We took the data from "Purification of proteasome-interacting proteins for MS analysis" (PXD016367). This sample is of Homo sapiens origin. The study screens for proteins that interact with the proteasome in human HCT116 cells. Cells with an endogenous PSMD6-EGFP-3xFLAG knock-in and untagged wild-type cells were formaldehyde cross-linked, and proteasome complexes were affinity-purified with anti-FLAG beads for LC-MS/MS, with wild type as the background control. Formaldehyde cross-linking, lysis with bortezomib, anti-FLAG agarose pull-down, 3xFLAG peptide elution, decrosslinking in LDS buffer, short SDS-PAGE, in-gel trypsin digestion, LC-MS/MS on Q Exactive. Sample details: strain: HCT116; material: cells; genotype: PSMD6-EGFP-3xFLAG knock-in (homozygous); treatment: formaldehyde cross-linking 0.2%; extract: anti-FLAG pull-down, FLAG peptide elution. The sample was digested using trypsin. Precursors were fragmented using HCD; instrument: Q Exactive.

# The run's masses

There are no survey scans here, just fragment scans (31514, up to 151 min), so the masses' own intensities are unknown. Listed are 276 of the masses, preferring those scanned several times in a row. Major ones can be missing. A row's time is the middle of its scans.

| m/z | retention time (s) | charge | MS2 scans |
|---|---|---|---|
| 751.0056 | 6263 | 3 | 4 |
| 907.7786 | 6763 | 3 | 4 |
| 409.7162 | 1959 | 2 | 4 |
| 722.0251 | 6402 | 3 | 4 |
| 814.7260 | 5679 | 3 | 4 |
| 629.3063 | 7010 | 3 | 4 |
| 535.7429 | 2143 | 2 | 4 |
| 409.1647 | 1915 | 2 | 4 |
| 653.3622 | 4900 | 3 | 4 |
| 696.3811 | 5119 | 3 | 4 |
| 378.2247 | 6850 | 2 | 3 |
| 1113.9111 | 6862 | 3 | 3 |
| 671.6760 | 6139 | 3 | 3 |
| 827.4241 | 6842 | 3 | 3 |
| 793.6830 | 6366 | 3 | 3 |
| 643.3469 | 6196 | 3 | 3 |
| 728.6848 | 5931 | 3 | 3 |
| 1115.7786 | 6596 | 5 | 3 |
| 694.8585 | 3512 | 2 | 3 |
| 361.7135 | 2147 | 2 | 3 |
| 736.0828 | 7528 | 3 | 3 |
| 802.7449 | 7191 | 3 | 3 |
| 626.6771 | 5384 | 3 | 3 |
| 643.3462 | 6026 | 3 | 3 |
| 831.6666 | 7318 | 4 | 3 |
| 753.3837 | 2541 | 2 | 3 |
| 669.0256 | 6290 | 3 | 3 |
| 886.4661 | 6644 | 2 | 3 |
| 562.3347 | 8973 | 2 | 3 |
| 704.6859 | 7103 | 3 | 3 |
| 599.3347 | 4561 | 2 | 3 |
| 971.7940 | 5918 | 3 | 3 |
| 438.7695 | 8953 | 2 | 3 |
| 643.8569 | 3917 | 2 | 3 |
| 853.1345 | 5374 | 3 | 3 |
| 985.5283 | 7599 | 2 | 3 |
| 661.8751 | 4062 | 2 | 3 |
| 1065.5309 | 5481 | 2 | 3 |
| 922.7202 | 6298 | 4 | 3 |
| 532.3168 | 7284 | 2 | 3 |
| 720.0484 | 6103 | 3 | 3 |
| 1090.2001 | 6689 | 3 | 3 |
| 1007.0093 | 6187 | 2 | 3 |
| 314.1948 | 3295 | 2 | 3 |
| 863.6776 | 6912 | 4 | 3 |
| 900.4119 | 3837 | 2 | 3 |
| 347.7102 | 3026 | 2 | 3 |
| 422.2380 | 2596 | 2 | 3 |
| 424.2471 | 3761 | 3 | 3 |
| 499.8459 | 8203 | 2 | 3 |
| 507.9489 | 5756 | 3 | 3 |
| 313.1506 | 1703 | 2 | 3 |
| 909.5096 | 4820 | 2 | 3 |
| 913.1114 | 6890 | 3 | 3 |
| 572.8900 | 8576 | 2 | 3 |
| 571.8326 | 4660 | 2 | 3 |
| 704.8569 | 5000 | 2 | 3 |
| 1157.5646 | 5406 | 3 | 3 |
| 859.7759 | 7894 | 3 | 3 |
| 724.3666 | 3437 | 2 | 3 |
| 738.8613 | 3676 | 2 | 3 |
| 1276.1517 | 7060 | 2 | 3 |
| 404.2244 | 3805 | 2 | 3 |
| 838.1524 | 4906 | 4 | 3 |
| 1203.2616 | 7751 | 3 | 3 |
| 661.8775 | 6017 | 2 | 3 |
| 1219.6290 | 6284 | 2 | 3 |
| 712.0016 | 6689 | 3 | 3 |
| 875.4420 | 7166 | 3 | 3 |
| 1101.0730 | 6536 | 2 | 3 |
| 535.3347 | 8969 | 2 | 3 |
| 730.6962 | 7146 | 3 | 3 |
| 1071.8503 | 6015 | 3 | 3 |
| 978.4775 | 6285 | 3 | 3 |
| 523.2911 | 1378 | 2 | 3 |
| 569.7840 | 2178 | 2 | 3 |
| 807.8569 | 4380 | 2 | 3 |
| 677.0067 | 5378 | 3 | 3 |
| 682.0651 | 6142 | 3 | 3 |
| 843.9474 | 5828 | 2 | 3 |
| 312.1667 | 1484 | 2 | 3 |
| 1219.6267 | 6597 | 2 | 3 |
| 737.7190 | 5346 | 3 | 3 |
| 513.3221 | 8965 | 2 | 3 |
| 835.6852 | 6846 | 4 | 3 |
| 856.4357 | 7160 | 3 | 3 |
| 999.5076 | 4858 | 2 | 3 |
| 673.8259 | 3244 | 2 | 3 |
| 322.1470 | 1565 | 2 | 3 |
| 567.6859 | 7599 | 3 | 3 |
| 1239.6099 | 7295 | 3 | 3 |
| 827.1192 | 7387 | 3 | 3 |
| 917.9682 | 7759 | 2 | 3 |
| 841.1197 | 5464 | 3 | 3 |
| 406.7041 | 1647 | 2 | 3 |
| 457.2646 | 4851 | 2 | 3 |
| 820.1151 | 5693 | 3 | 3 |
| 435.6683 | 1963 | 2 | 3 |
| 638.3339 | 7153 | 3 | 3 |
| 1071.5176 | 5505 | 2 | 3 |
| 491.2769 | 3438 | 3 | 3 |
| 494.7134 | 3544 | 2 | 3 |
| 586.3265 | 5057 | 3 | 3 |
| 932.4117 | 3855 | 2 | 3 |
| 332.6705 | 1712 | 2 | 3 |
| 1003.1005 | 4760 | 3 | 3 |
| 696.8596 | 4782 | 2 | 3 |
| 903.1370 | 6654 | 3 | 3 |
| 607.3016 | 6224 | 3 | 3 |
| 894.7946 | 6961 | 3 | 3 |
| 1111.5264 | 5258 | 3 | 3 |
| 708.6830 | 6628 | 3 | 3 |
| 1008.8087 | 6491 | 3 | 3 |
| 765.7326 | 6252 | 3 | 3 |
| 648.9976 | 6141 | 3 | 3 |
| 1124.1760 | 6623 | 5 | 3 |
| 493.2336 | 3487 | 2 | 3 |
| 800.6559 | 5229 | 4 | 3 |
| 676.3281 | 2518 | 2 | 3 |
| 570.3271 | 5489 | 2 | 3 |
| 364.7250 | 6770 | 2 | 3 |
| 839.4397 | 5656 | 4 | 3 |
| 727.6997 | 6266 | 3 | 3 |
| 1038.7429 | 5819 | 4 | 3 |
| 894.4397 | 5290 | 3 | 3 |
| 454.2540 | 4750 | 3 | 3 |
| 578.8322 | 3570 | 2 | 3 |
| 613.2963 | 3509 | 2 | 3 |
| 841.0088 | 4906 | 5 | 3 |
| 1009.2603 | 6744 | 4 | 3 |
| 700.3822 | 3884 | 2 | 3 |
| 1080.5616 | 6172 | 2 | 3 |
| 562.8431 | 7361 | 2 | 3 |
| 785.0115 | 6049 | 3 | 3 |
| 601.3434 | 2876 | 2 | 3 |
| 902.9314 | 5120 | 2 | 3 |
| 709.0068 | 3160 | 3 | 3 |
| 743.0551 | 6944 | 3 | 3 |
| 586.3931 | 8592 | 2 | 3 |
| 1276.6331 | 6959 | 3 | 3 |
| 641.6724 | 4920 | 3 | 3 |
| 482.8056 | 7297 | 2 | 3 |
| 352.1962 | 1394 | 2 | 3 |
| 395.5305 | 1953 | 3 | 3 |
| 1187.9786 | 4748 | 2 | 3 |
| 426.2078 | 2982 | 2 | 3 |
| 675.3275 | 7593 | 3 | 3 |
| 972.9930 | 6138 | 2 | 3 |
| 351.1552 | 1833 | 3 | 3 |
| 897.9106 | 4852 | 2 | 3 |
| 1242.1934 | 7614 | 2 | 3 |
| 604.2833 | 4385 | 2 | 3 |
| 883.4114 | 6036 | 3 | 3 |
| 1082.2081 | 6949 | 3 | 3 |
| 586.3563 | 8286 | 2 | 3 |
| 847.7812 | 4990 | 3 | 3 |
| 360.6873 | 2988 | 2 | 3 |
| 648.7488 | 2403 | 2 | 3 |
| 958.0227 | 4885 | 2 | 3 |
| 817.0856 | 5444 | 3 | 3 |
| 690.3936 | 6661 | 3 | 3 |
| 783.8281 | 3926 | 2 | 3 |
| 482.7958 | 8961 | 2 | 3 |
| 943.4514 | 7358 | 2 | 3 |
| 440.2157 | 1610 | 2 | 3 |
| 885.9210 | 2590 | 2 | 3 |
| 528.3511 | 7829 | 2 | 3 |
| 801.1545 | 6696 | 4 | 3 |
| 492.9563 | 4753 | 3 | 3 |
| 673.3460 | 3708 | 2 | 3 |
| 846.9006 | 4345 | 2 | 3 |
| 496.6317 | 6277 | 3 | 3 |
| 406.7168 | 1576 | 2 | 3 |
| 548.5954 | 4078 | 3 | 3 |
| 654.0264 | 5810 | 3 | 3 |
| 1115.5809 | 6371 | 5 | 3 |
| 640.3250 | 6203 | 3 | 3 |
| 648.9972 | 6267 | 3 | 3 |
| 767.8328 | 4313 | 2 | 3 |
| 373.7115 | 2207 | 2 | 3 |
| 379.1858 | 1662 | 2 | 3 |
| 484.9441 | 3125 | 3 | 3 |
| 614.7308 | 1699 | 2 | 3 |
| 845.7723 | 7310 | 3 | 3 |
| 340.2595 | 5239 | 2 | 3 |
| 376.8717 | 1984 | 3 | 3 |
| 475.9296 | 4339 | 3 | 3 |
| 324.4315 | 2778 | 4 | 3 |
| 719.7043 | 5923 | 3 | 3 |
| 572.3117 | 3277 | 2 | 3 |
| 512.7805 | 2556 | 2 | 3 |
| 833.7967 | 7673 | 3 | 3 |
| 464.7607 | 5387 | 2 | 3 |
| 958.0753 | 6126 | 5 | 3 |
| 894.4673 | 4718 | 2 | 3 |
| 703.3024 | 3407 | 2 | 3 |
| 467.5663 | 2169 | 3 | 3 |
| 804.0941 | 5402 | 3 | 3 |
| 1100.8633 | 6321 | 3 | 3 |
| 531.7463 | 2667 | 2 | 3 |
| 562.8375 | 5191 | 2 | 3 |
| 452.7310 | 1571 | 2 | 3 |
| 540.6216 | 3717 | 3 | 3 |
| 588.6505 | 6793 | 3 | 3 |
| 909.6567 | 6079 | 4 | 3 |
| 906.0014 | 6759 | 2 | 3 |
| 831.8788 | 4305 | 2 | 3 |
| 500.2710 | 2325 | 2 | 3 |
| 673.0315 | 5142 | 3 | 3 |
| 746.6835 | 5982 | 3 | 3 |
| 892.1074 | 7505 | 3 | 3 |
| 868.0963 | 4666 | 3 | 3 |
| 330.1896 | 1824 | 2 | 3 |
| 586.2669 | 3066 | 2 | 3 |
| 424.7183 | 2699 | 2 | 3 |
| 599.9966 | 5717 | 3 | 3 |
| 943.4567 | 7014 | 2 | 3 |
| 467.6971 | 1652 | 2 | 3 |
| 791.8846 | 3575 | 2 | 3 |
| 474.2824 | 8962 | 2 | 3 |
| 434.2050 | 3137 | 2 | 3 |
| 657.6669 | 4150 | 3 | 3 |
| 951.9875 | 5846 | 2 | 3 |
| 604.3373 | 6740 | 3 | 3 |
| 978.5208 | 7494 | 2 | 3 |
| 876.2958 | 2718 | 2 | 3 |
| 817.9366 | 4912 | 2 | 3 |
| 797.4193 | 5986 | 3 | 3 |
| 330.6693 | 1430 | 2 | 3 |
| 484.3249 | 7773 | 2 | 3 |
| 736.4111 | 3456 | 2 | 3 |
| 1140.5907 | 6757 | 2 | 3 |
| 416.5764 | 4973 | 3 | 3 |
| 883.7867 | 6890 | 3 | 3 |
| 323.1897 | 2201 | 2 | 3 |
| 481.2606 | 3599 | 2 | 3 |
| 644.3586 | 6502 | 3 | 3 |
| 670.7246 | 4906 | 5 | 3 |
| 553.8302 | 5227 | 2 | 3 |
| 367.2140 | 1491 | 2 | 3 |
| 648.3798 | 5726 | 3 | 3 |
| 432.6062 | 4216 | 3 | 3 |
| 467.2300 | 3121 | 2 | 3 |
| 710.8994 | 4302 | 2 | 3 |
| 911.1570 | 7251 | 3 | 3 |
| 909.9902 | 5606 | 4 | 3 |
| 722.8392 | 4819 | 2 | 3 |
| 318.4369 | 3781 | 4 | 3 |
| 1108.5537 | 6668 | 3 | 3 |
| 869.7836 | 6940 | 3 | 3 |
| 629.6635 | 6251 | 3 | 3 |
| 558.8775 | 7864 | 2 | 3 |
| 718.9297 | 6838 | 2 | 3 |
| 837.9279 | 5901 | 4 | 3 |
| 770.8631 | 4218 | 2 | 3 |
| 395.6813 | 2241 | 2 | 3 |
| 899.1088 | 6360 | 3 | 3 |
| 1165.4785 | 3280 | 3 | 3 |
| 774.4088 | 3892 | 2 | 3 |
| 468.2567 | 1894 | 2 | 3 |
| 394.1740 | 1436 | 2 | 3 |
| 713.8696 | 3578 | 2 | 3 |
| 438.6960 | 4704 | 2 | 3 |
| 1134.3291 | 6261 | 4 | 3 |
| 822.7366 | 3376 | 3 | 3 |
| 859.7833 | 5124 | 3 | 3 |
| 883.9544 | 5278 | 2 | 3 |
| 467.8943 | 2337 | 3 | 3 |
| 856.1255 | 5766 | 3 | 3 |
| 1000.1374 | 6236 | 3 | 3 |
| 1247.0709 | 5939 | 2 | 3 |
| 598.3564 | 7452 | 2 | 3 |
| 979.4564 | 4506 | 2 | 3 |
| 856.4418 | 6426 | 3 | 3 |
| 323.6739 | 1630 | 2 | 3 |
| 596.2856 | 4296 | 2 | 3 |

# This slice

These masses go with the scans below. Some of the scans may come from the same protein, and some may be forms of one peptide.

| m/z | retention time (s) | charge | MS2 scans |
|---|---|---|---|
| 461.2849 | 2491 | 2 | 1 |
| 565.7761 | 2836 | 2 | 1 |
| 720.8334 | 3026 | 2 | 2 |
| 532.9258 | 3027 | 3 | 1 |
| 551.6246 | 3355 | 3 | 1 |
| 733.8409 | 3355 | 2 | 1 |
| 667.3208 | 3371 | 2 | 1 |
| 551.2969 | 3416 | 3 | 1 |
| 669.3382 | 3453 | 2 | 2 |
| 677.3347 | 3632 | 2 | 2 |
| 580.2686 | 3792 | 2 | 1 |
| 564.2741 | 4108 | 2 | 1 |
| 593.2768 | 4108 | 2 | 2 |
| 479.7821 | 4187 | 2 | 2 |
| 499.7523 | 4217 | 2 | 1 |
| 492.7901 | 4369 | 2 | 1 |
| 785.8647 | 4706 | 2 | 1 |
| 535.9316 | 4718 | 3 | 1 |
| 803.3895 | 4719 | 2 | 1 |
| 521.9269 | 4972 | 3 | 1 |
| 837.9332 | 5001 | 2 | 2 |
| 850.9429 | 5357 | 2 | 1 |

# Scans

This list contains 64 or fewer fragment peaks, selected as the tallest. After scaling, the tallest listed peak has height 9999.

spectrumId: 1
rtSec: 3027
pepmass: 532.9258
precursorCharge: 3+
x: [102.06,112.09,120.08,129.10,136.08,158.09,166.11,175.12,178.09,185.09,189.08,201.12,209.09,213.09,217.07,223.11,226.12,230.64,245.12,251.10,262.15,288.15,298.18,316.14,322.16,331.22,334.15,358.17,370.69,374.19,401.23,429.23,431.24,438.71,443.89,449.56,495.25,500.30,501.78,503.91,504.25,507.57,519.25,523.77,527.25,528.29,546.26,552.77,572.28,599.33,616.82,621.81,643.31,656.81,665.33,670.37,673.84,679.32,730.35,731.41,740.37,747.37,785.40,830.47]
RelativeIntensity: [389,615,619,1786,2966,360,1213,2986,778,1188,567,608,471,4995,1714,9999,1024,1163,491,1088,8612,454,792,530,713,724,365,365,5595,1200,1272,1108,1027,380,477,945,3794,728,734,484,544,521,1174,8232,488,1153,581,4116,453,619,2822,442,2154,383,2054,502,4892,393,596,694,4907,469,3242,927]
Putative IDs:
1. SYNKDLESAEERR - 0.99
From: 26S proteasome non-ATPase regulatory subunit 3 (PSMD3, O43242)
Annotation: a2 223.11; y11++ 673.84; y9++ 552.77; y8++ 495.25; y1 175.12; immonium Y 136.08; y10++ 616.82; y5-NH3 643.31; y11-NH3++ 665.33; y2++ 166.11; y6++ 374.19; y3++ 230.64; b2 251.10; y11+++ 449.56; y2 331.22; y5-NH3++ 322.16; immonium R-NH3 112.09; y6-NH3 730.35; y12+++ M+1 504.25; precursor-NH3+++ 527.25; y12+++ 503.91; y4-NH3 572.28; immonium E 102.06; y7++ 438.71; internal-NKD 358.17; y1-NH3 158.09

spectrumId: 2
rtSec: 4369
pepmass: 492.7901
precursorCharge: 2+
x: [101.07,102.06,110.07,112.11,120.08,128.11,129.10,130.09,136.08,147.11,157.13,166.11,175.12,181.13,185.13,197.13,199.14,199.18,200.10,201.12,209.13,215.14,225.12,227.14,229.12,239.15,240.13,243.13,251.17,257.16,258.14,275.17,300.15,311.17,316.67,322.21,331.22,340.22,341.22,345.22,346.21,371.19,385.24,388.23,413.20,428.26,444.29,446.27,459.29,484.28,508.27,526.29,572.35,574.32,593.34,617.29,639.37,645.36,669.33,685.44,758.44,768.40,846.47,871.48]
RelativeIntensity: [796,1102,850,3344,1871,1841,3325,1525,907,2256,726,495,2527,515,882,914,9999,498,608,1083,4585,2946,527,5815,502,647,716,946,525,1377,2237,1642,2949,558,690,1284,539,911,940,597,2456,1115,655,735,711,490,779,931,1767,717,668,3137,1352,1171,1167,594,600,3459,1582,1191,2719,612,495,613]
Putative IDs:
1. [+26.0157]-ISLADIAQK - 0.80
From: 26S proteasome non-ATPase regulatory subunit 3 (PSMD3, O43242), if the peptide is right
Annotation: a2 199.14; b2 227.14; b2-H2O 209.13; y6 645.36; a1 112.11; y1-H2O 129.10; b5 526.29; internal-LAD 300.15; y7 758.44; y3 346.21; y1 147.11; y2-NH3 258.14; y4 459.29; y2 275.17; y1-NH3 130.09; y2-H2O 257.16; b3-H2O 322.21; y5 574.32; internal-ADIA 371.19; internal-SL 201.12; b3 340.22; internal-LA 185.13; immonium Q 101.07; internal-LA-CO 157.13; precursor-NH3++ 484.28; b5-H2O 508.27; internal-AQ 200.10; b6 639.37; internal-DI 229.12

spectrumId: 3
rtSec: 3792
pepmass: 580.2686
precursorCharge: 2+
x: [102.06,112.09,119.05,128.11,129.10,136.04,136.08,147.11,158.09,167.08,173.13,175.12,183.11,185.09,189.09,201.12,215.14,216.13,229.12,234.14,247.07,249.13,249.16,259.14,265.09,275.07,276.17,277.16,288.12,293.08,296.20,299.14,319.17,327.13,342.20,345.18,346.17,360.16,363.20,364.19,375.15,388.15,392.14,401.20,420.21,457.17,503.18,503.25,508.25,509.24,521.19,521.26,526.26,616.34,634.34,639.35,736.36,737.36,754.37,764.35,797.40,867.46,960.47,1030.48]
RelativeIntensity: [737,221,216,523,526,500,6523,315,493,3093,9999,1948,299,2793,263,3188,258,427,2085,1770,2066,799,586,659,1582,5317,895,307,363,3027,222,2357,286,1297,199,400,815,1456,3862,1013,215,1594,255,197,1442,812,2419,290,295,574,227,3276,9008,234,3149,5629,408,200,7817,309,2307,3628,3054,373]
Putative IDs:
1. EM[+31.9898]IDIYSTR - 0.90
From: 26S proteasome non-ATPase regulatory subunit 3 (PSMD3, O43242)
Annotation: y4 526.26; y6 754.37; immonium Y 136.08; y5 639.35; b2-H2O 275.07; y3 363.20; y7 867.46; internal-ID-CO 201.12; b2 293.08; b4-H2O 503.18; internal-ID 229.12; y1 175.12; b3-H2O 388.15; a2 265.09; y2 276.17; y3-NH3 346.17; a1 102.06; y2-NH3 259.14; internal-IY-CO 249.16; y4-NH3 509.24; y1-NH3 158.09; y6-H2O 736.36; y8 1030.48; internal-IY 277.16; y4-H2O 508.25; internal-ST 189.09; b4 521.19; immonium R-NH3 112.09; internal-IDI 342.20

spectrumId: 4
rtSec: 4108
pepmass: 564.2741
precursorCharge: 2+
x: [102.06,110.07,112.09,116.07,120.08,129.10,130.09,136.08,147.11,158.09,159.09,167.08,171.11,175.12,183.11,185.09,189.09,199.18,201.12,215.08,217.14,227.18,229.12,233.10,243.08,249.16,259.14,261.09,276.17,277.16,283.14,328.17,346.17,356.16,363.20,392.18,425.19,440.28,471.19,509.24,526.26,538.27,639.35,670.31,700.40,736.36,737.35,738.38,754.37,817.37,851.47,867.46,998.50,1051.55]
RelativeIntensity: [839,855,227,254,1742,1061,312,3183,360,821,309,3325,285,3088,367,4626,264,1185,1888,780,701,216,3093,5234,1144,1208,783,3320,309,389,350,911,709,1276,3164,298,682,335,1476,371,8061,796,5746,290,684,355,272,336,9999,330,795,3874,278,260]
Against scan 3, the neutral mass is about 31.99 Da lighter. Shared peaks include that scan's y1, y2, y3, y4, y5, y6 and y7. Shifted by that mass: scan 3's b2 to 261.09, y8 to 998.50.
Putative IDs:
1. EMIDIYSTR - 0.99
From: 26S proteasome non-ATPase regulatory subunit 3 (PSMD3, O43242)
Annotation: y6 754.37; y4 526.26; y5 639.35; a2 233.10; y7 867.46; b2 261.09; immonium Y 136.08; y3 363.20; internal-ID 229.12; y1 175.12; internal-ID-CO 201.12; b4-H2O 471.19; b3-H2O 356.16; internal-IY-CO 249.16; b2-H2O 243.08; a1 102.06; y1-NH3 158.09; y2-NH3 259.14; internal-IY 277.16; y4-NH3 509.24; y6-H2O 736.36; y2 276.17; internal-DIY 392.18; y8 998.50; y6-NH3 737.35; internal-ST 189.09; immonium R-NH3 112.09

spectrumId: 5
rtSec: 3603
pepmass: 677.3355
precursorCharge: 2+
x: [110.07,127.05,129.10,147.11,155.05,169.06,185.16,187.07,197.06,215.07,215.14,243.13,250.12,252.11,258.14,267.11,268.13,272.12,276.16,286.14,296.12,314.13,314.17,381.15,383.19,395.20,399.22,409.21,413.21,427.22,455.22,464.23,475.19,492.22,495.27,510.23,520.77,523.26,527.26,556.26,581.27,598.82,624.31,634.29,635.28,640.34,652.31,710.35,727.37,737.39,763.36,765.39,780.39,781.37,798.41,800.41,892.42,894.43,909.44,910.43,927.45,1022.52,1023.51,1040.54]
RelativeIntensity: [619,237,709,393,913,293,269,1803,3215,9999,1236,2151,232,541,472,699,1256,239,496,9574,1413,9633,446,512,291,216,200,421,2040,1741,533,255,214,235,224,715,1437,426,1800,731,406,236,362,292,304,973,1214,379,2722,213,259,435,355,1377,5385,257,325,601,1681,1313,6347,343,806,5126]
Putative IDs:
1. [+42.0106]-DGVIEASINHEK - 0.85
From: 26S proteasome non-ATPase regulatory subunit 3 (PSMD3, O43242)
Annotation: b2 215.07; b3 314.13; a3 286.14; y8 927.45; y7 798.41; y9 1040.54; b2-H2O 197.06; y6 727.37; internal-IE 243.13; y3 413.21; a2 187.07; y4 527.26; b4 427.22; y8-H2O 909.44; y9++ 520.77; b3-H2O 296.12; y8-NH3 910.43; internal-IE-CO 215.14; y5 640.34; y9-NH3 1023.51; b5 556.26; y4-NH3 510.23; y1-H2O 129.10; internal-HE 267.11; immonium H 110.07; internal-NH 252.11; y8-H2O++ 455.22; internal-NHE 381.15; y2 276.16; y2-H2O 258.14; b4-H2O 409.21; y1 147.11; y6-NH3 710.35; y7-H2O 780.39; y9-H2O 1022.52; y8++ 464.23; y11++ 598.82; y3-H2O 395.20

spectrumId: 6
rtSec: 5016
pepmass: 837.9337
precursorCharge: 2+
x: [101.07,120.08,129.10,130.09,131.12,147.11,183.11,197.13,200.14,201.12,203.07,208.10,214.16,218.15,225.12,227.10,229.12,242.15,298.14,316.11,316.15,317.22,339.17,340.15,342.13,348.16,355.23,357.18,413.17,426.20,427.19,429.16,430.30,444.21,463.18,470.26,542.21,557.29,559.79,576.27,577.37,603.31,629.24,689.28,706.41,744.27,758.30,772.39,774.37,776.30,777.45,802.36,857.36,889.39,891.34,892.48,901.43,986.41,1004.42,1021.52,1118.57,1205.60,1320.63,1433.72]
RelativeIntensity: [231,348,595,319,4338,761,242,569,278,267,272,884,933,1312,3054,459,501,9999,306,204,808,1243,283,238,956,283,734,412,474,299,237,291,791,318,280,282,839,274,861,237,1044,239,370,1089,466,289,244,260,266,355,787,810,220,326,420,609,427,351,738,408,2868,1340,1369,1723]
Putative IDs:
1. LQLDSPEDAEFIVAK - 0.99
From: 26S proteasome non-ATPase regulatory subunit 3 (PSMD3, O43242)
Annotation: b2 242.15; b2-NH3 225.12; y10 1118.57; y13 1433.72; y12 1320.63; y11 1205.60; y2 218.15; y3 317.22; internal-PEDAEF 689.28; y5 577.37; internal-PED 342.13; a2 214.16; y10++ 559.79; internal-PEDAE 542.21; internal-LDS 316.15; y4 430.30; y7 777.45; y1 147.11; b3 355.23; y8 892.48; y1-H2O 129.10; internal-LD 229.12; internal-PEDA 413.17; y6 706.41; internal-PE 227.10; internal-QLD 357.18; y9 1021.52; immonium F 120.08; y1-NH3 130.09; internal-QLDS 444.21; internal-LDS-H2O 298.14; internal-DSPE 429.16; internal-AEF 348.16; b4 470.26; internal-DAEF 463.18; y2-H2O 200.14; b5 557.29; internal-DS 203.07; y2-NH3 201.12; y14-H2O++ 772.39; y11++ 603.31; immonium Q 101.07; internal-EDA 316.11

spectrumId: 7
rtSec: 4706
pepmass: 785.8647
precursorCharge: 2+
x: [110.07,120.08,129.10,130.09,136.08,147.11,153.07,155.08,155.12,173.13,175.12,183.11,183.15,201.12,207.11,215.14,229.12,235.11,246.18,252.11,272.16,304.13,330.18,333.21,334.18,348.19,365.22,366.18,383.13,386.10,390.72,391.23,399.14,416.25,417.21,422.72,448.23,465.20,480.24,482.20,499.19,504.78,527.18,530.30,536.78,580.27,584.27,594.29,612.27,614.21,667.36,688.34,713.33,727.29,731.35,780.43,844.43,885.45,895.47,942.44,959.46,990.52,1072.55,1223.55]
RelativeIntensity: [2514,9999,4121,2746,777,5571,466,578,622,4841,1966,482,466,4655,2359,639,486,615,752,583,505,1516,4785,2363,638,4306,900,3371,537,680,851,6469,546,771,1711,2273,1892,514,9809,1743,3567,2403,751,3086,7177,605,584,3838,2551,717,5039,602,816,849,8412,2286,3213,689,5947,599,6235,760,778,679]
Putative IDs:
1. ISFC[+47.9847]LDIHNM[+15.9949]SVK - 0.90
From: 26S proteasome non-ATPase regulatory subunit 3 (PSMD3, O43242)
Annotation: immonium F 120.08; y8++ 480.24; y6 731.35; y9++ 536.78; y8 959.46; y8-CH4SO 895.47; y1 147.11; y6-CH4SO 667.36; a2 173.13; b3-H2O 330.18; b2 201.12; b3 348.19; y1-H2O 129.10; y5 594.29; b4 499.19; y6++ 366.18; y7 844.43; y1-NH3 130.09; b5 612.27; immonium H 110.07; y9-CH4SO++ 504.78; y3 333.21; internal-SF-CO 207.11; y7-CH4SO 780.43; y7++ 422.72; y8-CH4SO++ 448.23; y7-CH4SO++ 390.72; b6 727.29; y9 1072.55; y4-CH4SO 416.25; y2 246.18; internal-FC[+47.9847]LD 527.18; internal-SFC[+47.9847] 386.10; y10 1223.55; y6-CH4SO++ 334.18; internal-SF 235.11; y8-NH3 942.44; a5 584.27; internal-HN 252.11; internal-HNM[+15.9949] 399.14; internal-LD 229.12; b2-H2O 183.11

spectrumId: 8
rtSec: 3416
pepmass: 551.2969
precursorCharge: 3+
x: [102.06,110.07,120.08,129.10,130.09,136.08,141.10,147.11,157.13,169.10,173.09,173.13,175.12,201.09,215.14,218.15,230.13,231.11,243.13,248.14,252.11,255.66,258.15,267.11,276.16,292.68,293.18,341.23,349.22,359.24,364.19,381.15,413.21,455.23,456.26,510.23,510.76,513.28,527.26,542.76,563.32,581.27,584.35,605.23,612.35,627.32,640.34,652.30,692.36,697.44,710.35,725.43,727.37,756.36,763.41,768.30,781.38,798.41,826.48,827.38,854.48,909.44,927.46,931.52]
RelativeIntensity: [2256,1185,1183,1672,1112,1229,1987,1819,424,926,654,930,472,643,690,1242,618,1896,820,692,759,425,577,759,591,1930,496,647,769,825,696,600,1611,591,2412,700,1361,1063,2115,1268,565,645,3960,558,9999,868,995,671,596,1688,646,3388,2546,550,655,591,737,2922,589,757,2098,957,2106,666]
Compared with scan 5, the neutral mass is about 298.21 Da heavier. Recurring here: scan 5's y1, y2, y3, y4, y5, y6, y7 and y8. Shifted by that mass: scan 5's b2 to 513.28 (b5 here), b3 to 612.35 (b6 here), b4 to 725.43 (b7 here), b5 to 854.48 (b8 here).
Putative IDs:
1. AIRDGVIEASINHEK - 0.99
From: 26S proteasome non-ATPase regulatory subunit 3 (PSMD3, O43242)
Annotation: b6 612.35; a6 584.35; b7 725.43; y7 798.41; y6 727.37; b4 456.26; immonium E 102.06; y4 527.26; y8 927.46; b8 854.48; y1 147.11; a7 697.44; y1-H2O 129.10; y3 413.21; immonium H 110.07; y1-NH3 130.09; b5 513.28; y5 640.34; y8-H2O 909.44; internal-IE 243.13; internal-NH 252.11; internal-HE 267.11; y7-NH3 781.38; y4-NH3 510.23; y6++ 364.19; b5-H2O++ 248.14; internal-IE-CO 215.14; internal-EA-CO 173.09; b3 341.23; y6-NH3 710.35; internal-EA 201.09; internal-NHE 381.15; y8-H2O++ 455.23; y2 276.16; a8 826.48; y2-H2O 258.15; b11++ 563.32; a2 157.13

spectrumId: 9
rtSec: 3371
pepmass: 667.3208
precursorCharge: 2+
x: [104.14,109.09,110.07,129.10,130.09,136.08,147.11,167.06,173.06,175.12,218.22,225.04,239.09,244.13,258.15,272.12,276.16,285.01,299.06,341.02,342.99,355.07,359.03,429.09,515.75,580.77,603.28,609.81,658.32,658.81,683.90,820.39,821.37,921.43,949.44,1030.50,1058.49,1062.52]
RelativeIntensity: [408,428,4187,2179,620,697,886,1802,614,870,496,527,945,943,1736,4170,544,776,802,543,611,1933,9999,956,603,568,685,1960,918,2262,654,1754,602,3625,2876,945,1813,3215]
Putative IDs:
1. DGVIEASINHEK, carrying a sodium ion in place of a proton (+21.982 Da) at an undetermined site - 0.90
From: 26S proteasome non-ATPase regulatory subunit 3 (PSMD3, O43242)
Annotation: immonium H 110.07; b3 272.12; b9 921.43; y9 1062.52; y8 949.44; precursor-NH3++ 658.81; y1-H2O 129.10; y11++ 609.81; b10 1058.49; y2-H2O 258.15; a10 1030.50; a3 244.13; precursor-H2O++ 658.32; y1 147.11; y1-NH3 130.09; b2 173.06; y2 276.16

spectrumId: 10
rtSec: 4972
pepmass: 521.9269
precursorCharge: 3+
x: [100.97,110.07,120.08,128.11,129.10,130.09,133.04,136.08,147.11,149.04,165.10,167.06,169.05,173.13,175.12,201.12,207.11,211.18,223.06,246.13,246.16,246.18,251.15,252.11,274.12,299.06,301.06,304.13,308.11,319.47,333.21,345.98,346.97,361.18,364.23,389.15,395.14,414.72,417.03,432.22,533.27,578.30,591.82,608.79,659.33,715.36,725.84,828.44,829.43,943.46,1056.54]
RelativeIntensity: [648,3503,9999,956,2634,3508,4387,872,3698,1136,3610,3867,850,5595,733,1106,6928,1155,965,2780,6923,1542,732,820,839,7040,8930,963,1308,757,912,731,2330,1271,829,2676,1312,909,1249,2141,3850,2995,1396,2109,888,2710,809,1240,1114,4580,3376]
Compared with scan 7, this peptide measures about 6.96 Da lighter. Shared peaks include scan 7's b2, y1, y2 and y3.
Putative IDs:
1. ISFC[+57.0215]LDIHNMSVK - 0.99
From: 26S proteasome non-ATPase regulatory subunit 3 (PSMD3, O43242)
Annotation: immonium F 120.08; a2 173.13; y8 943.46; immonium C(cam) 133.04; y1 147.11; y1-NH3 130.09; immonium H 110.07; y9 1056.54; y5 578.30; y6 715.36; internal-C[+57.0215]LD 389.15; y1-H2O 129.10; y10++ 608.79; y2 246.18; internal-SFC[+57.0215] 395.14; y7 828.44; b2 201.12; y3 333.21; y7++ 414.72; y12++ 725.84
Further peaks fit a co-eluting peptide: ILHVDNHIGISIAGLTADAR, charge 4, m/z 522.29; its peaks: y1 175.12; y2 246.16; y3 361.18; b3 364.23; y4 432.22; y5 533.27; b7 829.43

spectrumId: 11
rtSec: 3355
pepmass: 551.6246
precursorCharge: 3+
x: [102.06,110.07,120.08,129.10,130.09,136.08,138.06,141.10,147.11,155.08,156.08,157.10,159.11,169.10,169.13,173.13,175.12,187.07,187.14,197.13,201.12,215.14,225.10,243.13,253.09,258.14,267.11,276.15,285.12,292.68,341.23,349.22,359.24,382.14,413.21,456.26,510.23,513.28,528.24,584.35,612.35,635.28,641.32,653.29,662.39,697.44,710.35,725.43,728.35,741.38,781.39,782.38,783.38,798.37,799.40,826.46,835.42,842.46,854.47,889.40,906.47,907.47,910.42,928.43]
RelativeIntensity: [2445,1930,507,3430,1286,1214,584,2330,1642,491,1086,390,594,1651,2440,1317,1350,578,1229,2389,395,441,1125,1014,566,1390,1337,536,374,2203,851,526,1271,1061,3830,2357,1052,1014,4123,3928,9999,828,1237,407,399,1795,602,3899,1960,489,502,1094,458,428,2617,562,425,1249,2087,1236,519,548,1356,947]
Relative to scan 8, the neutral mass is about 0.98 Da heavier. Shared peaks include scan 8's b4, b5, b6, b7, b8, y1, y2 and y3. Shifted by that mass: scan 8's y4 to 528.24, y5 to 641.32, y6 to 728.35, y7 to 799.40, y8 to 928.43.
Putative IDs:
1. AIRDGVIEASIN[+0.9840]HEK - 0.99
From: 26S proteasome non-ATPase regulatory subunit 3 (PSMD3, O43242)
Annotation: b6 612.35; y4 528.24; a6 584.35; b7 725.43; y3 413.21; y1-H2O 129.10; y7 799.40; immonium E 102.06; b4 456.26; b8 854.47; y6 728.35; immonium H 110.07; a7 697.44; y1 147.11; y2-H2O 258.14; y8-H2O 910.42; internal-HE 267.11; internal-SI-CO 173.13; y1-NH3 130.09; y5 641.32; internal-N[+0.9840]H-CO 225.10; internal-N[+0.9840]HE 382.14; y4-H2O 510.23; internal-IE 243.13; b5 513.28; y8 928.43; b3 341.23; y6-H2O 710.35; internal-N[+0.9840]H 253.09; y2 276.15; y7-H2O 781.39; internal-IE-CO 215.14; internal-SI 201.12; internal-GV 157.10

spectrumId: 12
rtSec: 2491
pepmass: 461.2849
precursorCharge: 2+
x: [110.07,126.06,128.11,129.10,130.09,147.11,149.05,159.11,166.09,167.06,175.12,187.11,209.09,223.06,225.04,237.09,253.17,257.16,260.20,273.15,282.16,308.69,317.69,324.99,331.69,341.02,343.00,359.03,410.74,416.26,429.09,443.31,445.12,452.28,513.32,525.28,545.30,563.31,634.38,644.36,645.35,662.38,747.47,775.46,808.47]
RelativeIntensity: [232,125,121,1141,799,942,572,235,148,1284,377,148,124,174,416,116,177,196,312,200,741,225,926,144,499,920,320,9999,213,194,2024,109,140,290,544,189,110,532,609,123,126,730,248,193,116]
Putative IDs:
1. [+42.0106]-LRHNVIK - 0.25
From: 26S proteasome non-ATPase regulatory subunit 3 (PSMD3, O43242), if the peptide is right
Annotation: y1-H2O 129.10; y1 147.11; y1-NH3 130.09; b4++ 282.16; b5 662.38; a5 634.38; b4 563.31; b5++ 331.69; y2 260.20; precursor-H2O++ 452.28; a6 747.47; immonium H 110.07; b4-H2O++ 273.15; b6 775.46; b5-NH3 645.35; b5-H2O 644.36; a1 128.11; b4-H2O 545.30

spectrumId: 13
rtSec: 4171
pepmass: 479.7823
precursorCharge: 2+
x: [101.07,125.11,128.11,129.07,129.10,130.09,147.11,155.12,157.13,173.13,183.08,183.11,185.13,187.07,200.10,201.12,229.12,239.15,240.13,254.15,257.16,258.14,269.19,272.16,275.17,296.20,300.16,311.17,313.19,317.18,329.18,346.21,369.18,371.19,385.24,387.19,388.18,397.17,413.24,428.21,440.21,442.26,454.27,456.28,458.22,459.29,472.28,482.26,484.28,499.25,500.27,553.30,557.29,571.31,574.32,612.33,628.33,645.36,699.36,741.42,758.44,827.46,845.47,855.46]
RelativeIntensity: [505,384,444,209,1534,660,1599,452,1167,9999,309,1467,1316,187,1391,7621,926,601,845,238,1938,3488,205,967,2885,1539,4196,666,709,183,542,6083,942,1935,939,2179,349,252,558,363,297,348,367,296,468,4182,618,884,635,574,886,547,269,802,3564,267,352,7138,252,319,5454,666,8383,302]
Putative IDs:
1. ISLADIAQK - 0.99
From: 26S proteasome non-ATPase regulatory subunit 3 (PSMD3, O43242)
Annotation: a2 173.13; y8 845.47; b2 201.12; y6 645.36; y3 346.21; y7 758.44; internal-LAD 300.16; y4 459.29; y5 574.32; y2-NH3 258.14; y2 275.17; internal-SLAD 387.19; y2-H2O 257.16; internal-ADIA 371.19; y1 147.11; b3-H2O 296.20; y1-H2O 129.10; b2-H2O 183.11; internal-AQ 200.10; internal-LA 185.13; internal-LA-CO 157.13; internal-SLA 272.16; b4 385.24; internal-DI 229.12; b5 500.27; b5-H2O 482.26; internal-IAQ 313.19; y8-H2O 827.46; y1-NH3 130.09; a5 472.28; internal-LADI 413.24; y3-NH3 329.18; immonium Q 101.07; internal-DIAQ 428.21; y6-NH3 628.33; y4-NH3 442.26; y7-NH3 741.42; y5-NH3 557.29; internal-SLA-H2O 254.15; internal-AD 187.07

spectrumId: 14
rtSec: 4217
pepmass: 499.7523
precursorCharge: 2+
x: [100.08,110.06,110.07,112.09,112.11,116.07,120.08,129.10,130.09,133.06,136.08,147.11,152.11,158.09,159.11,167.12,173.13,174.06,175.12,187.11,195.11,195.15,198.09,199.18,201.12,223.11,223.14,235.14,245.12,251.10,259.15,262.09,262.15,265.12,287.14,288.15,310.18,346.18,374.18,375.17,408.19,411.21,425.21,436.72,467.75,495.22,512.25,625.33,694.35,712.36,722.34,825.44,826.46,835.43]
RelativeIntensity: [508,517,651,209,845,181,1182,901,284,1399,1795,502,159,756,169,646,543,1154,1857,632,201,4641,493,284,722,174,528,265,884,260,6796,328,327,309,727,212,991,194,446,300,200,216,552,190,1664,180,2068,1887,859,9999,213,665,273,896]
Putative IDs:
1. [+26.0157]-M[+15.9949]ISLSYSR - 0.90
From: 26S proteasome non-ATPase regulatory subunit 3 (PSMD3, O43242)
Annotation: y6 712.36; a2 259.15; y4 512.25; y5 625.33; y1 175.12; immonium Y 136.08; precursor-CH4SO++ 467.75; b1 174.06; b3-CH4SO 310.18; y2-NH3 245.12; y6-H2O 694.35; y1-NH3 158.09; b2 287.14; internal-IS 201.12; y7 825.44; y3 425.21; internal-IS-CO 173.13; b2-CH4SO 223.14; b3 374.18; y2 262.15; internal-SY 251.10; internal-SLS 288.15; immonium R-NH3 112.09; y3-NH3 408.19; a3 346.18; y4-NH3 495.22; internal-SY-CO 223.11

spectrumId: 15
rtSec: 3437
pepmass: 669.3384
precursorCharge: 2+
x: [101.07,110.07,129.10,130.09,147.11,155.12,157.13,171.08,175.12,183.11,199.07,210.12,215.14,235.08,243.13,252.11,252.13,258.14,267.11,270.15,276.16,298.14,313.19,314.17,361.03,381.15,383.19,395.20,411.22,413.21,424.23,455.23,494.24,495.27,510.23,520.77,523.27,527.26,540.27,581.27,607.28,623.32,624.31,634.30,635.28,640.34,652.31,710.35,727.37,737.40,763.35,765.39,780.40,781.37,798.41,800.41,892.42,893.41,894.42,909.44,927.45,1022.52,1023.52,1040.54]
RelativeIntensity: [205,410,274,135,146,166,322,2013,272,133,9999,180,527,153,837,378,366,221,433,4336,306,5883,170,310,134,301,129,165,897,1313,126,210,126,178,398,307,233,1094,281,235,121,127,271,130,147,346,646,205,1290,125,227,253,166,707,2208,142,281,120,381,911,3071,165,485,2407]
Relative to scan 5, this peptide measures about 15.99 Da lighter. Shared peaks include that scan's y3, y4, y5, y6, y7, y8, y9 and y9++. Moved by the same mass: that scan's b2 to 199.07, b3 to 298.14, b4 to 411.22, b5 to 540.27.
Putative IDs:
1. [+26.0157]-DGVIEASINHEK - 0.90
From: 26S proteasome non-ATPase regulatory subunit 3 (PSMD3, O43242)
Annotation: b2 199.07; b3 298.14; a3 270.15; y8 927.45; y9 1040.54; y7 798.41; a2 171.08; y3 413.21; y6 727.37; y4 527.26; y8-H2O 909.44; b4 411.22; internal-IE 243.13; internal-IE-CO 215.14; y9-NH3 1023.52; internal-HE 267.11; immonium H 110.07; y4-NH3 510.23; internal-NH 252.11; y5 640.34; internal-IEA 314.17; y9++ 520.77; y2 276.16; internal-NHE 381.15; b5 540.27; y1-H2O 129.10; y2-H2O 258.14; y8-H2O++ 455.23; y6-NH3 710.35; y7-H2O 780.40; y3-H2O 395.20; y9-H2O 1022.52; y1 147.11; y1-NH3 130.09; y5-NH3 623.32; internal-INHE 494.24

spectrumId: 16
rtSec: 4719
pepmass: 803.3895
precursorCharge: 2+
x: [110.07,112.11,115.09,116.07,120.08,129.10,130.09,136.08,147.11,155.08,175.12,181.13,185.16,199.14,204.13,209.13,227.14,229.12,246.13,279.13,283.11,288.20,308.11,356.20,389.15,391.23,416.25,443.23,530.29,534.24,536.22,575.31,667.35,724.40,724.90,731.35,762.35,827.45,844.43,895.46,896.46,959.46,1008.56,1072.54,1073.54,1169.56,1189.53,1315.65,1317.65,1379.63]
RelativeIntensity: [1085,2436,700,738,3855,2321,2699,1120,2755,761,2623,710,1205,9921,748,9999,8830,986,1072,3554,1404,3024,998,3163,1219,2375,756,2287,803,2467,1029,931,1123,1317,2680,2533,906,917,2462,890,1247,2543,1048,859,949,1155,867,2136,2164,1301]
Compared with scan 7, the neutral mass is about 35.05 Da heavier. Shared peaks include that scan's y1, y6, y7, y8 and y9. Shifted by that mass: scan 7's b4 to 534.24, b6 to 762.35.
Putative IDs:
1. [+26.0157]-ISFC[+57.0215]LDIHNM[+15.9949]SVK - 0.85
From: 26S proteasome non-ATPase regulatory subunit 3 (PSMD3, O43242)
Annotation: b2-H2O 209.13; a2 199.14; b2 227.14; immonium F 120.08; b3-H2O 356.20; y1 147.11; y1-NH3 130.09; y8 959.46; y6 731.35; b4 534.24; y7 844.43; a1 112.11; y1-H2O 129.10; y11-CH4SO 1315.65; y11 1379.63; internal-C[+57.0215]LD 389.15; y6-CH4SO 667.35; immonium H 110.07; internal-FC[+57.0215]LD 536.22; internal-FC[+57.0215] 308.11; internal-LD 229.12; y9 M+1 1073.54; b6 762.35; y8-CH4SO 895.46; y9 1072.54; y5-CH4SO 530.29; y4-CH4SO 416.25

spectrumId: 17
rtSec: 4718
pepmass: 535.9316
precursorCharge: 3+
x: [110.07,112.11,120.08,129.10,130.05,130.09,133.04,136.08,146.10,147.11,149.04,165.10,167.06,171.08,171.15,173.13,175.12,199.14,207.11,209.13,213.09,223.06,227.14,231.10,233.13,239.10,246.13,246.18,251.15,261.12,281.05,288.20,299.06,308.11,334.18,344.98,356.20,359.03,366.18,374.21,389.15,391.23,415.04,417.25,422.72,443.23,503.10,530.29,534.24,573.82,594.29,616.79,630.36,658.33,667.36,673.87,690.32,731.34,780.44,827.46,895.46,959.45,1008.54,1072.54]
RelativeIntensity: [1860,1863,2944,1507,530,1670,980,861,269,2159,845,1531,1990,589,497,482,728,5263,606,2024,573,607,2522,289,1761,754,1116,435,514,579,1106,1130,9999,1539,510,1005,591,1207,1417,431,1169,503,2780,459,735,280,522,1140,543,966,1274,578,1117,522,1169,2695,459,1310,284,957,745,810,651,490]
Same neutral mass as scan 16, in a different charge state and at about the same time. Recurring here: scan 16's b2, b4, y1, y6, y8 and y9.
Putative IDs:
1. [+26.0157]-ISFC[+57.0215]LDIHNM[+15.9949]SVK - 0.85
From: 26S proteasome non-ATPase regulatory subunit 3 (PSMD3, O43242)
Annotation: a2 199.14; immonium F 120.08; b2 227.14; y1 147.11; b2-H2O 209.13; a1 112.11; immonium H 110.07; y1-NH3 130.09; y1-H2O 129.10; y6++ 366.18; y6 731.34; y5 594.29; internal-C[+57.0215]LD 389.15; y5-CH4SO 530.29; immonium C(cam) 133.04; y8 959.45; y8-CH4SO 895.46; y7++ 422.72; y9-CH4SO 1008.54; b3-H2O 356.20; y10++ 616.79; b4 534.24; y11-CH4SO++ 658.33; y6-CH4SO++ 334.18; y9 1072.54; y11++ 690.32; y2 246.18; b3 374.21

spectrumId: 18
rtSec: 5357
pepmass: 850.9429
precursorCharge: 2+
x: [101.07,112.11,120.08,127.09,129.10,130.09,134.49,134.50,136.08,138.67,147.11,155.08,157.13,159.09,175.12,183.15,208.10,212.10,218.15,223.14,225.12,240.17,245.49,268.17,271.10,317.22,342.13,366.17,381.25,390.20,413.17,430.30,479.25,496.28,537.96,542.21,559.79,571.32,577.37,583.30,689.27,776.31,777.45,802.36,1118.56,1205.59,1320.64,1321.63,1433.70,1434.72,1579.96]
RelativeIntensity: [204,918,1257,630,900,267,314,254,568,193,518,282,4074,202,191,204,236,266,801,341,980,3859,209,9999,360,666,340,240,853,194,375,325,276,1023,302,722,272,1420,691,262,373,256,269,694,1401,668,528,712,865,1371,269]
Relative to scan 6, this peptide measures about 26.02 Da heavier. The peaks in common include scan 6's y4, y5, y7, y10, y10++, y11, y12 and y13. Moved by the same mass: scan 6's b2 to 268.17, b3 to 381.25, b4 to 496.28, b5 to 583.30.
Putative IDs:
1. [+26.0157]-LQLDSPEDAEFIVAK - 0.85
From: 26S proteasome non-ATPase regulatory subunit 3 (PSMD3, O43242)
Annotation: b2 268.17; a2 240.17; y10 1118.56; immonium F 120.08; b4 496.28; a1 112.11; y1-H2O 129.10; y13 1433.70; b3 381.25; y2 218.15; internal-PEDAE 542.21; y5 577.37; y11 1205.59; y3 317.22; y12 1320.64; y1 147.11; internal-PEDA 413.17; internal-PED 342.13; y4 430.30; b4-NH3 479.25; y10++ 559.79; y7 777.45; y1-NH3 130.09; b5 583.30; immonium Q 101.07; internal-EFI 390.20

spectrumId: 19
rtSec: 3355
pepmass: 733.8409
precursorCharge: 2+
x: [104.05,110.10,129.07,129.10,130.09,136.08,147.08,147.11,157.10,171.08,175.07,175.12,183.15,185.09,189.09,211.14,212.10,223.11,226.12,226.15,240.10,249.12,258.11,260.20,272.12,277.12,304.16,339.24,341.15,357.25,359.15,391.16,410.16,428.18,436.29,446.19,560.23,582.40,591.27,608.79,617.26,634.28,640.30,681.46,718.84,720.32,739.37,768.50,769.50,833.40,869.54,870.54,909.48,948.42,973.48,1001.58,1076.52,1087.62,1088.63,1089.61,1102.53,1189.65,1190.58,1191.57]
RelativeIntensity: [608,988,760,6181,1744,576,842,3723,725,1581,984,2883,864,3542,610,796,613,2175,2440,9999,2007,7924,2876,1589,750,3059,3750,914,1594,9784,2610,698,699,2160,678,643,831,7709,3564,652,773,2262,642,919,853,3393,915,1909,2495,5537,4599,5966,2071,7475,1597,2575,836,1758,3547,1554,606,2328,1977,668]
Putative IDs:
1. [+26.0157]-SYNKDLESAEER - 0.85
From: 26S proteasome non-ATPase regulatory subunit 3 (PSMD3, O43242)
Annotation: a2 249.12; y8 948.42; y7 833.40; y2 304.16; y5 591.27; y6 720.32; b2 277.12; y1 175.12; b5 634.28; y9 1076.52; b5-NH3 617.26; b3 391.16; immonium Y 136.08

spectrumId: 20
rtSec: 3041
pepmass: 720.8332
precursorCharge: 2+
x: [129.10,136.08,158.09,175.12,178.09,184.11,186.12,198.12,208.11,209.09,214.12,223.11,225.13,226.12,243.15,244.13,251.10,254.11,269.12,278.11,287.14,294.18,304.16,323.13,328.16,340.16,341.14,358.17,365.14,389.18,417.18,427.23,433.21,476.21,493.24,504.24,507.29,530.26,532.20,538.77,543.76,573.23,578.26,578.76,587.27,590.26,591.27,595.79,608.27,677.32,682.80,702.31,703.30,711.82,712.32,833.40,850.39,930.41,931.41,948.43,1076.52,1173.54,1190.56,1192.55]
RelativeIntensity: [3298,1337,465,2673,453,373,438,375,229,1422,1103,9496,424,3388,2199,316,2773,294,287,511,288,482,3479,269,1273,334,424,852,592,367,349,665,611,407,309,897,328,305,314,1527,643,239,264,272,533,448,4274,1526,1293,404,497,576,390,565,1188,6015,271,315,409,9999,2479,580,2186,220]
Compared with scan 19, this peptide measures about 26.02 Da lighter. Shared peaks include that scan's y1, y2, y5, y7, y8 and y9. Moved by the same mass: scan 19's b2 to 251.10, b3 to 365.14, b5 to 608.27.
Putative IDs:
1. SYNKDLESAEER - 0.99
From: 26S proteasome non-ATPase regulatory subunit 3 (PSMD3, O43242)
Annotation: y8 948.43; a2 223.11; y7 833.40; y5 591.27; y2 304.16; b2 251.10; y1 175.12; y9 1076.52; internal-NK 243.15; y10 1190.56; y9++ 538.77; y10++ 595.79; immonium Y 136.08; b5 608.27; precursor-NH3++ 712.32; y4 504.24; internal-NKD 358.17; y3 433.21; b3 365.14; y10-NH3 1173.54; y6-H2O 702.31; precursor-H2O++ 711.82; y10-NH3++ 587.27; internal-YN 278.11; y1-NH3 158.09; b5-H2O 590.26; b4-NH3 476.21; y11++ 677.32; y8-H2O 930.41; b4 493.24; y9-NH3++ 530.26; y2-NH3 287.14; b7 850.39

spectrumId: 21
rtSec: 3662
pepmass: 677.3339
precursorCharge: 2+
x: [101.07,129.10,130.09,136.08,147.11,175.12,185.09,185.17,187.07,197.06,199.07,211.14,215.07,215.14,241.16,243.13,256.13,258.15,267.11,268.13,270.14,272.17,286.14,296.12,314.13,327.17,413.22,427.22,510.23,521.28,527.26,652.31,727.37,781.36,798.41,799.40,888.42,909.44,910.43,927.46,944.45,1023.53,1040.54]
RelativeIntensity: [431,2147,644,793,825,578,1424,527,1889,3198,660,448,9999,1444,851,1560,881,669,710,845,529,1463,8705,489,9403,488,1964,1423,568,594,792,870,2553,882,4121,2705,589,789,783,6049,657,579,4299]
Same precursor as scan 5. Recurring here: scan 5's b4, y1, y3, y4, y6, y7, y8 and y9.
Putative IDs:
1. [+42.0106]-DGVIEASINHEK - 0.85
From: 26S proteasome non-ATPase regulatory subunit 3 (PSMD3, O43242)
Annotation: b2 215.07; b3 314.13; a3 286.14; y8 927.46; y9 1040.54; y7 798.41; b2-H2O 197.06; y6 727.37; y1-H2O 129.10; y3 413.22; a2 187.07; internal-IE 243.13; internal-IE-CO 215.14; b4 427.22; y1 147.11; y4 527.26; y8-H2O 909.44; y8-NH3 910.43; internal-HE 267.11; y2-H2O 258.15; y1-NH3 130.09; y9-NH3 1023.53; y4-NH3 510.23; b3-H2O 296.12

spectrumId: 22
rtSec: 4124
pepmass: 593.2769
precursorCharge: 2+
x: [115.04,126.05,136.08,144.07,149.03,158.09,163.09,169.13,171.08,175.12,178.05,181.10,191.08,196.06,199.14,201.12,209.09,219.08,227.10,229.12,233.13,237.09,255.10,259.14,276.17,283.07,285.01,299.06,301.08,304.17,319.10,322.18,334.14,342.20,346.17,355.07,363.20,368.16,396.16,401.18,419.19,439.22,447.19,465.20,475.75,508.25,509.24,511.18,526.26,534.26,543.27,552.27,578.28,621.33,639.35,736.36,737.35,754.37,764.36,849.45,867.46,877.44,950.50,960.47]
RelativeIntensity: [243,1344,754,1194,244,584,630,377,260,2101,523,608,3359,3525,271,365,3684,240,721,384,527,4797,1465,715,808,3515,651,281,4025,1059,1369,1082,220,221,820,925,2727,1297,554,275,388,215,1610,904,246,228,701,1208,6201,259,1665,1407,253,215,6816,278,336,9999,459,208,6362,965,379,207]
Compared with scan 4, this peptide measures about 58.01 Da heavier. The peaks in common include that scan's y1, y2, y3, y4, y5, y6 and y7. Shifted by that mass: that scan's b2 to 319.10.
Putative IDs:
1. [+42.0106]-EM[+15.9949]IDIYSTR - 0.90
From: 26S proteasome non-ATPase regulatory subunit 3 (PSMD3, O43242)
Annotation: y6 754.37; y5 639.35; y7 867.46; y4 526.26; b2-H2O 301.08; y3 363.20; y1 175.12; b2-CH4SO 255.10; b2 319.10; a1 144.07; y3-NH3 346.17; y2 276.17; immonium Y 136.08; y2-NH3 259.14; y4-NH3 509.24; y1-NH3 158.09; internal-ID 229.12; y8-CH4SO 950.50; internal-ID-CO 201.12; y6-NH3 737.35; y6-H2O 736.36; y4-H2O 508.25; internal-IDI 342.20; y5-H2O 621.33; y7-H2O 849.45

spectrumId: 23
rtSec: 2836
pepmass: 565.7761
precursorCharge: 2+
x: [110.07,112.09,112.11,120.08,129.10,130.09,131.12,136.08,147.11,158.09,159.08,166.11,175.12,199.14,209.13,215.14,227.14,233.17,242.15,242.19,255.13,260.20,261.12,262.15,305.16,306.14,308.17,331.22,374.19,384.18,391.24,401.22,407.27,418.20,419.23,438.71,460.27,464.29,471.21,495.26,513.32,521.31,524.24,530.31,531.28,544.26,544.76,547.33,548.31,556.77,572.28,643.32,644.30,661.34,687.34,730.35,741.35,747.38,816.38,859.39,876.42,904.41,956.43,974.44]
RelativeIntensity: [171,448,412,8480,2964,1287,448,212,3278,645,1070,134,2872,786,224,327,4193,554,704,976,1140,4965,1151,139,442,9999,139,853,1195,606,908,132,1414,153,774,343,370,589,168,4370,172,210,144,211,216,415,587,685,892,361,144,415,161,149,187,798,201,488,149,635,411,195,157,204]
Against scan 1, this peptide measures about 466.22 Da lighter. Recurring here: scan 1's y1, y2, y6++, y7++ and y8++.
Putative IDs:
1. [+26.0157]-DLESAEERR - 0.85
From: 26S proteasome non-ATPase regulatory subunit 3 (PSMD3, O43242)
Annotation: y8++ 495.26; a2 227.14; y1 175.12; y6++ 374.19; b2 255.13; y2 331.22; y6-NH3 730.35; y1-NH3 158.09; y7-NH3 859.39; b3 384.18; y6 747.38; immonium R-NH3 112.09; y5-NH3 643.32; y7 876.42; y3 460.27; precursor-H2O++ 556.77; y7++ 438.71; b4 471.21; b8 956.43; y4-NH3 572.28; b5-H2O 524.24

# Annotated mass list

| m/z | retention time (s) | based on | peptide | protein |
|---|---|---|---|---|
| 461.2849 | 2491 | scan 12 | [+42.0106]-LRHNVIK (only a guess) | PSMD3, if the peptide is right |
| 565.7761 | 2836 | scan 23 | [+26.0157]-DLESAEERR | PSMD3 |
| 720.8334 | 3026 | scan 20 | SYNKDLESAEER | PSMD3 |
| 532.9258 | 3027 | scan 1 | SYNKDLESAEERR | PSMD3 |
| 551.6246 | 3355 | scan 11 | AIRDGVIEASIN[+0.9840]HEK | PSMD3 |
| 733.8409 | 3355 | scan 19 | [+26.0157]-SYNKDLESAEER | PSMD3 |
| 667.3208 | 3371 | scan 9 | DGVIEASINHEK with a sodium ion in place of a proton (+21.982 Da) (unlocalised) | PSMD3 |
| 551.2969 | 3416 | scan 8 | AIRDGVIEASINHEK | PSMD3 |
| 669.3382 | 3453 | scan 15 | [+26.0157]-DGVIEASINHEK | PSMD3 |
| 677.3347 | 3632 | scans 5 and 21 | [+42.0106]-DGVIEASINHEK | PSMD3 |
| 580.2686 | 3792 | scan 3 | EM[+31.9898]IDIYSTR | PSMD3 |
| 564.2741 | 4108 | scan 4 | EMIDIYSTR | PSMD3 |
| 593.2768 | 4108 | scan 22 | [+42.0106]-EM[+15.9949]IDIYSTR | PSMD3 |
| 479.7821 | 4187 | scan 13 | ISLADIAQK | PSMD3 |
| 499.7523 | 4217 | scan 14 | [+26.0157]-M[+15.9949]ISLSYSR | PSMD3 |
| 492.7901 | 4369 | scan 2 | [+26.0157]-ISLADIAQK (uncertain) | PSMD3, if the peptide is right |
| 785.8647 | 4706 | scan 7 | ISFC[+47.9847]LDIHNM[+15.9949]SVK | PSMD3 |
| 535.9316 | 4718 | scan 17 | [+26.0157]-ISFC[+57.0215]LDIHNM[+15.9949]SVK | PSMD3 |
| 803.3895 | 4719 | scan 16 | [+26.0157]-ISFC[+57.0215]LDIHNM[+15.9949]SVK | PSMD3 |
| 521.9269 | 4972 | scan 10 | ISFC[+57.0215]LDIHNMSVK | PSMD3 |
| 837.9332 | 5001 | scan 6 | LQLDSPEDAEFIVAK | PSMD3 |
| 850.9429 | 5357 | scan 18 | [+26.0157]-LQLDSPEDAEFIVAK | PSMD3 |

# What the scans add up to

- Scans 1, 3, 4, 5, 6, 7, 8, 9, 10, 11, 13, 14, 15, 16, 17, 18, 19, 20, 21, 22 and 23: 10 peptides of 26S proteasome non-ATPase regulatory subunit 3 (PSMD3, O43242). These scans cover residues 409-455, 462-470, 480-492 and 500-512 of its 534 residues. Scans 2 and 12 may belong here too.